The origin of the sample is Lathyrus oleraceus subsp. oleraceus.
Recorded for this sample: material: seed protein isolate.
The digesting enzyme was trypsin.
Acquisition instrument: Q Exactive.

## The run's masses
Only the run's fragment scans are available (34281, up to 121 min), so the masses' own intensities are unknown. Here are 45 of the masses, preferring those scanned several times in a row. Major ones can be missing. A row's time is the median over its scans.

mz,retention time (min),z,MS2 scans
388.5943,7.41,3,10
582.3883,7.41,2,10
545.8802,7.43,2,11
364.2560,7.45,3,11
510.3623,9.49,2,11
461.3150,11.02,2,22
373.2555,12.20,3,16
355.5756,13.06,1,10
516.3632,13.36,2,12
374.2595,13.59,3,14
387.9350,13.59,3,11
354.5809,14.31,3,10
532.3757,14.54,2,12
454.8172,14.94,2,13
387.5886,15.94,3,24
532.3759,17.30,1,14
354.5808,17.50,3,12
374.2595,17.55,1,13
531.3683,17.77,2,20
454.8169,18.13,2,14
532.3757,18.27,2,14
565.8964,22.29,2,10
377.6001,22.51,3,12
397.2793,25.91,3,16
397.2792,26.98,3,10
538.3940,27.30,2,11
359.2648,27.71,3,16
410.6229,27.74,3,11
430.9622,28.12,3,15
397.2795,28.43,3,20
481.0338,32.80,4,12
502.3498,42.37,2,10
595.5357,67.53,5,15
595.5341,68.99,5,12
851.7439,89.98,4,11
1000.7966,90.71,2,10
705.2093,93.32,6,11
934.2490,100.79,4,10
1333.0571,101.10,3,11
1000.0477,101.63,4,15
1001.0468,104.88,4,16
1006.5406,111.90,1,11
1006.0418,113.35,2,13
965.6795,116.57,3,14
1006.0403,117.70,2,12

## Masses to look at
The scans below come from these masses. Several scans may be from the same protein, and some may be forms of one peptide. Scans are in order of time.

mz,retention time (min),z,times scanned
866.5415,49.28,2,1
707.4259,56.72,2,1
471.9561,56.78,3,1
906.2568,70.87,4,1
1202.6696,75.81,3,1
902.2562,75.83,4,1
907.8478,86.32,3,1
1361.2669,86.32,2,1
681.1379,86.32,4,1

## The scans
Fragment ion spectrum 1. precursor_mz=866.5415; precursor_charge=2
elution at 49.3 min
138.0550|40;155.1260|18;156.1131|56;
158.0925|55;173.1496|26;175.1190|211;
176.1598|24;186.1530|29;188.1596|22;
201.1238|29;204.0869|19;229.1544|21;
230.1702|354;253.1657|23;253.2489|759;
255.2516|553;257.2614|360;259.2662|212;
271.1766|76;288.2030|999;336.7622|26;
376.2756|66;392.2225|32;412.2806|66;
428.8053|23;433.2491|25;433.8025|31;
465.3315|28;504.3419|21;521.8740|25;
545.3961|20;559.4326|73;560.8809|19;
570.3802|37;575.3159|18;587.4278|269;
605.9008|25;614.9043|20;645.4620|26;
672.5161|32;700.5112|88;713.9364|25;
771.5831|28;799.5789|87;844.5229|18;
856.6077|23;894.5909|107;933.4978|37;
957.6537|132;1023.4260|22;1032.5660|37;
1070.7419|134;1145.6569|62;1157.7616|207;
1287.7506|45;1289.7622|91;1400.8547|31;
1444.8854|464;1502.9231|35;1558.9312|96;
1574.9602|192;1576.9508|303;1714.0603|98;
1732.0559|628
Assignments: y1 = 175.12, y2 = 288.20, y5 = 575.32, y9 = 933.50, y10 = 1032.57, y11 = 1145.66, b1 = 587.43, b2 = 700.51, b3 = 799.58, b4 = 856.61, b5 = 957.65, b6 = 1070.74, b7 = 1157.76, b8^2+ = 614.90, b10 = 1444.89, y1-NH3 = 158.09, y2-NH3 = 271.18, b7-H2O^2+ = 570.38, b8-H2O^2+ = 605.90, b10-H2O^2+ = 713.94, a1 = 559.43, a2 = 672.52, a3 = 771.58, int. LS = 201.12, cleaved tag = 230.17
Suggested sequence: [+229.1629]-K[+229.1629]LVGTLSATDLR
Certainty: very high
From: CBS domain-containing protein (KIW84_058323, A0A9D4X4N2)

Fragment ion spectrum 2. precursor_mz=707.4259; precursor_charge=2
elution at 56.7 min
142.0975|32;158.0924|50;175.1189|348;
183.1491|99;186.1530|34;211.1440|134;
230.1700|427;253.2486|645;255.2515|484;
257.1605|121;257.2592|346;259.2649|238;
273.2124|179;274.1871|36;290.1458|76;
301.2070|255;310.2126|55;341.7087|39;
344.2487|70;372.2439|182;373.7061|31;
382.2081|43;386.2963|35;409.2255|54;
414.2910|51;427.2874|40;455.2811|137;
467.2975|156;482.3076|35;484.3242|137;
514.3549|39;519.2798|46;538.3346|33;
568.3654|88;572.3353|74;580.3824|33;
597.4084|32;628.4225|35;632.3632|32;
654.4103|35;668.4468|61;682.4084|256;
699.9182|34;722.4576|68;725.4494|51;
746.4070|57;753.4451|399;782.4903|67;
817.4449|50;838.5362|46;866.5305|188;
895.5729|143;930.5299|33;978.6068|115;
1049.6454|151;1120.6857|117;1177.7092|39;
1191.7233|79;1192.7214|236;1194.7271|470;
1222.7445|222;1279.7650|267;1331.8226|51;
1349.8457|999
Assignments: y1 = 175.12, y2 = 274.19, y4 = 484.32, y5 = 597.41, y6 = 668.45, y7 = 782.49, y8 = 895.57, b1 = 301.21, b2 = 372.24, b3 = 519.28, b4 = 632.36, b5 = 746.41, b6 = 817.44, b7 = 930.53, y1-NH3 = 158.09, y2-NH3 = 257.16, y4-NH3 = 467.30, y5-NH3 = 580.38, y9-CH4SO = 978.61, y10-CH4SO = 1049.65, b3-CH4SO = 455.28, b4-CH4SO = 568.37, b5-CH4SO = 682.41, b6-CH4SO = 753.45, b7-CH4SO = 866.53, a1 = 273.21, a2 = 344.25, int. PIV = 310.21, cleaved tag = 230.17
Suggested sequence: [+229.1629]-AAM[+15.9949]LNALPIVR
Certainty: very high
From: CBS domain-containing protein (KIW84_058323, A0A9D4X4N2)

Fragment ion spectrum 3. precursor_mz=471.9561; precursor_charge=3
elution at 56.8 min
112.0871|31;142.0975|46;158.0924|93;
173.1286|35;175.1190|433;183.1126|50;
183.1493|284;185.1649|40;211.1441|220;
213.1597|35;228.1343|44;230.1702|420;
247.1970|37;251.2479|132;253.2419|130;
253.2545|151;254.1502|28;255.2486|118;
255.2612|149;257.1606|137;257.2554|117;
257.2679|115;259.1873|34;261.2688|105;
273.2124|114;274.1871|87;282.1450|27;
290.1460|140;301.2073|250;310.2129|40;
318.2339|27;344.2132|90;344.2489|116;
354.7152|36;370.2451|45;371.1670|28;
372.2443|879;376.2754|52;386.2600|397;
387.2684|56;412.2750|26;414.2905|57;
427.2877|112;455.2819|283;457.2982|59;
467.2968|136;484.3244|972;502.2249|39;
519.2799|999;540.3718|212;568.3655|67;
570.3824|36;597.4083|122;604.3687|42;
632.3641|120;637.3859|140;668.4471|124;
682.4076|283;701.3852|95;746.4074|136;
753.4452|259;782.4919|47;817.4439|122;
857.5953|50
The same neutral mass as scan 2, at another charge and at about the same time. Shared peaks include that scan's b5, b6, y1, y2, y4, y5, y6 and y7.
Assignments: y1 = 175.12, y2 = 274.19, y3 = 387.27, y4 = 484.32, y5 = 597.41, y6 = 668.45, y7 = 782.49, b1 = 301.21, b2 = 372.24, b3 = 519.28, b4 = 632.36, b5 = 746.41, b6 = 817.44, y1-NH3 = 158.09, y2-NH3 = 257.16, y3-NH3 = 370.25, y4-NH3 = 467.30, b3-CH4SO = 455.28, b4-CH4SO = 568.37, b5-CH4SO = 682.41, b6-CH4SO = 753.45, a1 = 273.21, a2 = 344.25, a4 = 604.37, int. LP-CO = 183.15, int. IV-CO = 185.16, int. LP = 211.14, int. IV = 213.16, int. LN = 228.13, int. PIV = 310.21, R-NH3 immonium = 112.09, cleaved tag = 230.17
Suggested sequence: [+229.1629]-AAM[+15.9949]LNALPIVR
Certainty: very high
From: CBS domain-containing protein (KIW84_058323, A0A9D4X4N2)

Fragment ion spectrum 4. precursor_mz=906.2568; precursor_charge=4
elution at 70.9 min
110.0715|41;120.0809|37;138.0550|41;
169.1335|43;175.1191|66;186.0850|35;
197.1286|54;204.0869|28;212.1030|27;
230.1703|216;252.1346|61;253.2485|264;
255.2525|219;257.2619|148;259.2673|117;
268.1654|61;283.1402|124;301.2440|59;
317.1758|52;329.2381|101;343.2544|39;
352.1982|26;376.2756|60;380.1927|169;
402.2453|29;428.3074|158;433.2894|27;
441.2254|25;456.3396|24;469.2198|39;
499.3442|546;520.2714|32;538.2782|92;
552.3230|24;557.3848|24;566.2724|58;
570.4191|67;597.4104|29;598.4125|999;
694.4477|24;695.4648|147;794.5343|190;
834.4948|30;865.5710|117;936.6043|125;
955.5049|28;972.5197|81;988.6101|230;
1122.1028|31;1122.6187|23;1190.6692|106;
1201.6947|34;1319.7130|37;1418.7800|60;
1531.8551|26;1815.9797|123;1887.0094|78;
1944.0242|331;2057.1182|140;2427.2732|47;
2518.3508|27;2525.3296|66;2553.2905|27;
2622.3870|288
Assignments: y1 = 175.12, y4 = 402.25, y7 = 988.61, y8^2+ = 552.32, y9 = 1190.67, y10 = 1319.71, y11 = 1418.78, y12 = 1531.86, b1 = 329.24, b2 = 428.31, b3 = 499.34, b4 = 598.41, b5 = 695.46, b6 = 794.53, b7 = 865.57, b8 = 936.60, y16-CH4SO = 1815.98, y17-CH4SO = 1887.01, y18-CH4SO = 1944.02, y19-CH4SO = 2057.12, y23-CH4SO = 2525.33, y24-CH4SO = 2622.39, a1 = 301.24, a4 = 570.42, int. VP-CO = 169.13, int. VP = 197.13, int. PPG = 252.13, int. AVP = 268.17, int. PGQ = 283.14, int. PPGQ = 380.19, int. PGQW = 469.22, int. PPGQW = 566.27, cleaved tag = 230.17
Suggested sequence: [+229.1629]-VVAVPVAAPPGQWIGAGGSM[+15.9949]IVESDK[+229.1629]QTGAVR
Certainty: very high
From: CBS domain-containing protein (KIW84_058323, A0A9D4X4N2)

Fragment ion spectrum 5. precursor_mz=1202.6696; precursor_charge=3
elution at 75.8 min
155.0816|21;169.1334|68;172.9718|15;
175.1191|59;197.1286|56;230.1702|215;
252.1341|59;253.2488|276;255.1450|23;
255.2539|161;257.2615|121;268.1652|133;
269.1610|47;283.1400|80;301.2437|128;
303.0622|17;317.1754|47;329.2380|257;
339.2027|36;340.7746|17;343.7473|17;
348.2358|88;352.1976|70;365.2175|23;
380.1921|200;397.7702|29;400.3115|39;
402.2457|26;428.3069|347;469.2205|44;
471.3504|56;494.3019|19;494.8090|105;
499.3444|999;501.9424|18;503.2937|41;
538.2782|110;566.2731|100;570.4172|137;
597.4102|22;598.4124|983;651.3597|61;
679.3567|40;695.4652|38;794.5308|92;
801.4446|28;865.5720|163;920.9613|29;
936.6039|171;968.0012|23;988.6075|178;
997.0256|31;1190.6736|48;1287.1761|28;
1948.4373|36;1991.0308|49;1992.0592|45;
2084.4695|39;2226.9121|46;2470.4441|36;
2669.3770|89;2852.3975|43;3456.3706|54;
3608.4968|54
Compared with scan 4, the neutral mass is about 16.01 Da lighter. Shared peaks include that scan's b5, b6, b7, b8, y1, y4, y7 and y9.
Assignments: y1 = 175.12, y4 = 402.25, y5 = 503.29, y7 = 988.61, y7^2+ = 494.81, y9 = 1190.67, y23^2+ = 1287.18, b1 = 329.24, b2 = 428.31, b3 = 499.34, b4 = 598.41, b5 = 695.47, b6 = 794.53, b7 = 865.57, b8 = 936.60, y10-H2O^2+ = 651.36, a1 = 301.24, a2 = 400.31, a3 = 471.35, a4 = 570.42, int. PG = 155.08, int. VP-CO = 169.13, int. VP = 197.13, int. PPG = 252.13, int. AVP = 268.17, int. PGQ = 283.14, int. PVAA = 339.20, int. PPGQ = 380.19, int. PGQW = 469.22, int. PPGQW = 566.27, int. PPGQWI = 679.36, cleaved tag = 230.17
Suggested sequence: [+229.1629]-VVAVPVAAPPGQWIGAGGSMIVESDK[+229.1629]QTGAVR
Certainty: very high
From: CBS domain-containing protein (KIW84_058323, A0A9D4X4N2)

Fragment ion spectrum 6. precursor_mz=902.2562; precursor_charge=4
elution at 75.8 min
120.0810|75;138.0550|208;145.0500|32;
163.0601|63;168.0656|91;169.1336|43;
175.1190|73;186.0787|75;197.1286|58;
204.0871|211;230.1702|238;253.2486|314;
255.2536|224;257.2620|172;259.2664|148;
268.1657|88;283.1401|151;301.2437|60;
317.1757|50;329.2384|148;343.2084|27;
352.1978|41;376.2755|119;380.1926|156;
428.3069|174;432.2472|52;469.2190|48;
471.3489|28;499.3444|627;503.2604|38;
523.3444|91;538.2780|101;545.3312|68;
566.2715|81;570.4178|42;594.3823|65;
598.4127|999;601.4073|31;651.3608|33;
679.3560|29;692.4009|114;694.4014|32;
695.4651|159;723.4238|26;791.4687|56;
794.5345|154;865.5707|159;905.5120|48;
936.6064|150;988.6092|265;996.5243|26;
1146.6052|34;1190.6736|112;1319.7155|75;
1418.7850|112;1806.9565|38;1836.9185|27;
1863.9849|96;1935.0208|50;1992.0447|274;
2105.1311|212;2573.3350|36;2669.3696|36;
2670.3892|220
Same neutral mass as scan 5, in a different charge state and at about the same time. Recurring here: that scan's b4, b5, b6, b7, b8, y1, y7 and y9.
Assignments: y1 = 175.12, y7 = 988.61, y9 = 1190.67, y10 = 1319.72, y11 = 1418.79, y15 = 1806.96, y16 = 1863.98, y17 = 1935.02, y18 = 1992.04, y18^2+ = 996.52, y19 = 2105.13, y23 = 2573.34, y24 = 2670.39, b1 = 329.24, b2 = 428.31, b3 = 499.34, b4 = 598.41, b5 = 695.47, b6 = 794.53, b7 = 865.57, b8 = 936.61, y10-H2O^2+ = 651.36, a1 = 301.24, a3 = 471.35, a4 = 570.42, int. VP-CO = 169.13, int. VP = 197.13, int. AVP = 268.17, int. PGQ = 283.14, int. PPGQ = 380.19, int. PGQW = 469.22, int. PPGQW = 566.27, int. PPGQWI = 679.36, cleaved tag = 230.17
Suggested sequence: [+229.1629]-VVAVPVAAPPGQWIGAGGSMIVESDK[+229.1629]QTGAVR
Certainty: very high
From: CBS domain-containing protein (KIW84_058323, A0A9D4X4N2)

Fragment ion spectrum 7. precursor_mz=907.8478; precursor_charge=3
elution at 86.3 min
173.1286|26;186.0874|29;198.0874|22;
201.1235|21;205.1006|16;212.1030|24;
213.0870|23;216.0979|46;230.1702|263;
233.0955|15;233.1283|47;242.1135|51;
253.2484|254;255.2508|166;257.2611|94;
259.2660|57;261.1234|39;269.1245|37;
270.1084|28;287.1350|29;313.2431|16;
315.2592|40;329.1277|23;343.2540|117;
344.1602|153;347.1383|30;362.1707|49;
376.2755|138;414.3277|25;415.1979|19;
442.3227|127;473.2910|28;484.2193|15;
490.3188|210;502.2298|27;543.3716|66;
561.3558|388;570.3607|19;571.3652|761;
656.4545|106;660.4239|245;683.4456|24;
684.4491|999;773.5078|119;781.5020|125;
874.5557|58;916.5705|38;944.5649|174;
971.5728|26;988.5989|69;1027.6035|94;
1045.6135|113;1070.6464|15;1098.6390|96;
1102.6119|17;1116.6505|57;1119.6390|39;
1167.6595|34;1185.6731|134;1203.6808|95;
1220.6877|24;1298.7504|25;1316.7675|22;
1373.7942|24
Assignments: y1 = 376.28, y2 = 490.32, y3 = 561.36, y4 = 660.42, y5 = 773.51, y6 = 874.56, y7 = 988.60, y8 = 1119.64, y9 = 1220.69, b1 = 343.25, b2 = 442.32, b3 = 571.37, b4 = 684.45, b5 = 781.50, b6 = 944.56, b7 = 1045.61, b8 = 1116.65, b9 = 1203.68, b10 = 1316.77, b11 = 1373.79, y2-NH3 = 473.29, y7-NH3 = 971.57, y8-NH3 = 1102.61, b7-H2O = 1027.60, b8-H2O = 1098.64, b9-H2O = 1185.67, b10-H2O = 1298.75, a1 = 315.26, a2 = 414.33, a3 = 543.37, a4 = 656.45, a6 = 916.57, int. SL-CO = 173.13, int. GQ = 186.09, int. NT-H2O = 198.09, int. SL = 201.12, int. TM-CO = 205.10, int. NT = 216.10, int. TM = 233.10, int. PY-CO = 233.13, int. PY = 261.12, int. GQT-H2O = 269.12, int. GQT = 287.14, int. TMN-H2O = 329.13, int. PYT-H2O = 344.16, int. TMN = 347.14, int. PYT = 362.17, cleaved tag = 230.17
Suggested sequence: [+229.1629]-LVEIPYTASLGQTMNTLVANK[+229.1629]
Certainty: very high
From: CBS domain-containing protein (KIW84_058323, A0A9D4X4N2)

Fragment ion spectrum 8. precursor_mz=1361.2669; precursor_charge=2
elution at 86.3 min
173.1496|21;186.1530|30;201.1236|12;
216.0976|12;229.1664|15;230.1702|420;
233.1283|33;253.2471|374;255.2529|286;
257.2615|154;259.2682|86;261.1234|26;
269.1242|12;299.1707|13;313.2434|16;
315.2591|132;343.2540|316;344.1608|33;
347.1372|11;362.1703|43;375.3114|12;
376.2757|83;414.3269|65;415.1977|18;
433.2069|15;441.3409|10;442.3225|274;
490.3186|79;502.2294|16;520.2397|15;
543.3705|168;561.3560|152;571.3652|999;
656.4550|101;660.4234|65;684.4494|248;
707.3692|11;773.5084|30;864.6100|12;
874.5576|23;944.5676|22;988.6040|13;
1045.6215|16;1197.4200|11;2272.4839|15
The same neutral mass as scan 7, in a different charge state and at about the same time. Recurring here: scan 7's b7, y1, y2, y3, y4, y5, y6 and y7.
Assignments: y1 = 376.28, y2 = 490.32, y3 = 561.36, y4 = 660.42, y5 = 773.51, y6 = 874.56, y7 = 988.60, b1 = 343.25, b2 = 442.32, b3 = 571.37, b4 = 684.45, b6 = 944.57, b7 = 1045.62, a1 = 315.26, a2 = 414.33, a3 = 543.37, a4 = 656.46, int. SL = 201.12, int. NT = 216.10, int. PY-CO = 233.13, int. PY = 261.12, int. LGQ = 299.17, int. PYT-H2O = 344.16, int. TMN = 347.14, int. PYT = 362.17, int. PYTA = 433.21, int. PYTAS = 520.24, cleaved tag = 230.17
Suggested sequence: [+229.1629]-LVEIPYTASLGQTMNTLVANK[+229.1629]
Certainty: very high
From: CBS domain-containing protein (KIW84_058323, A0A9D4X4N2)

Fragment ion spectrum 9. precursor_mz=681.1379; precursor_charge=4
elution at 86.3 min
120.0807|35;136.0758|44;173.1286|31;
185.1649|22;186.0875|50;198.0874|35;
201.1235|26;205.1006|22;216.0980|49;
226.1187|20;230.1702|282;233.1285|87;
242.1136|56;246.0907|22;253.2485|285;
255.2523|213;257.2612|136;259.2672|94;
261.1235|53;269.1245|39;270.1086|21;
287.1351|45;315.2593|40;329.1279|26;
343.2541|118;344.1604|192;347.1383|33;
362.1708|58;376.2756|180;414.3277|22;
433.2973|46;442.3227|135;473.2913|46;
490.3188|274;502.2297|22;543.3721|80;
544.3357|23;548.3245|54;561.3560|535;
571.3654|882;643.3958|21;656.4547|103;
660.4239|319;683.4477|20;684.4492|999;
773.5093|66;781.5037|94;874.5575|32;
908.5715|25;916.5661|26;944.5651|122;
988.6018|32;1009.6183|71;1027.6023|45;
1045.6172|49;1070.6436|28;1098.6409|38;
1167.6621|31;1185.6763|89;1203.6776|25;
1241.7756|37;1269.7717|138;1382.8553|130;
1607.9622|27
The same neutral mass as scan 7, in a different charge state and at about the same time. Recurring here: scan 7's b9, y1, y2, y3, y4, y5, y6 and y7.
Assignments: y1 = 376.28, y2 = 490.32, y3 = 561.36, y4 = 660.42, y5 = 773.51, y6 = 874.56, y7 = 988.60, b1 = 343.25, b2 = 442.32, b3 = 571.37, b4 = 684.45, b5 = 781.50, b6 = 944.57, b7 = 1045.62, b9 = 1203.68, y2-NH3 = 473.29, y4-NH3 = 643.40, b7-H2O = 1027.60, b8-H2O = 1098.64, b9-H2O = 1185.68, a1 = 315.26, a2 = 414.33, a3 = 543.37, a4 = 656.45, a6 = 916.57, int. SL-CO = 173.13, int. GQ = 186.09, int. NT-H2O = 198.09, int. SL = 201.12, int. NT = 216.10, int. PY-CO = 233.13, int. MN = 246.09, int. PY = 261.12, int. GQT-H2O = 269.12, int. GQT = 287.14, int. TMN-H2O = 329.13, int. PYT-H2O = 344.16, int. TMN = 347.14, int. PYT = 362.17, Y immonium = 136.08, cleaved tag = 230.17
Suggested sequence: [+229.1629]-LVEIPYTASLGQTMNTLVANK[+229.1629]
Certainty: very high
From: CBS domain-containing protein (KIW84_058323, A0A9D4X4N2)

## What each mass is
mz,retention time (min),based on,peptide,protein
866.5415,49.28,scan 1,[+229.1629]-K[+229.1629]LVGTLSATDLR,CBS domain-containing protein (A0A9D4X4N2)
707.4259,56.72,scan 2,[+229.1629]-AAM[+15.9949]LNALPIVR,CBS domain-containing protein (A0A9D4X4N2)
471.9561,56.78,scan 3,[+229.1629]-AAM[+15.9949]LNALPIVR,CBS domain-containing protein (A0A9D4X4N2)
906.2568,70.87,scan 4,[+229.1629]-VVAVPVAAPPGQWIGAGGSM[+15.9949]IVESDK[+229.1629]QTGAVR,CBS domain-containing protein (A0A9D4X4N2)
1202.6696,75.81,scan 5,[+229.1629]-VVAVPVAAPPGQWIGAGGSMIVESDK[+229.1629]QTGAVR,CBS domain-containing protein (A0A9D4X4N2)
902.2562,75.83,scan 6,[+229.1629]-VVAVPVAAPPGQWIGAGGSMIVESDK[+229.1629]QTGAVR,CBS domain-containing protein (A0A9D4X4N2)
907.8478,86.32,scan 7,[+229.1629]-LVEIPYTASLGQTMNTLVANK[+229.1629],CBS domain-containing protein (A0A9D4X4N2)
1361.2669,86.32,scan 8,[+229.1629]-LVEIPYTASLGQTMNTLVANK[+229.1629],CBS domain-containing protein (A0A9D4X4N2)
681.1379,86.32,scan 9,[+229.1629]-LVEIPYTASLGQTMNTLVANK[+229.1629],CBS domain-containing protein (A0A9D4X4N2)

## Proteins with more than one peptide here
- Scans 1, 2, 3, 4, 5, 6, 7, 8 and 9: 4 peptides of CBS domain-containing protein (KIW84_058323, A0A9D4X4N2). These scans cover residues 37-89, 247-257 and 276-287 of its 387 residues.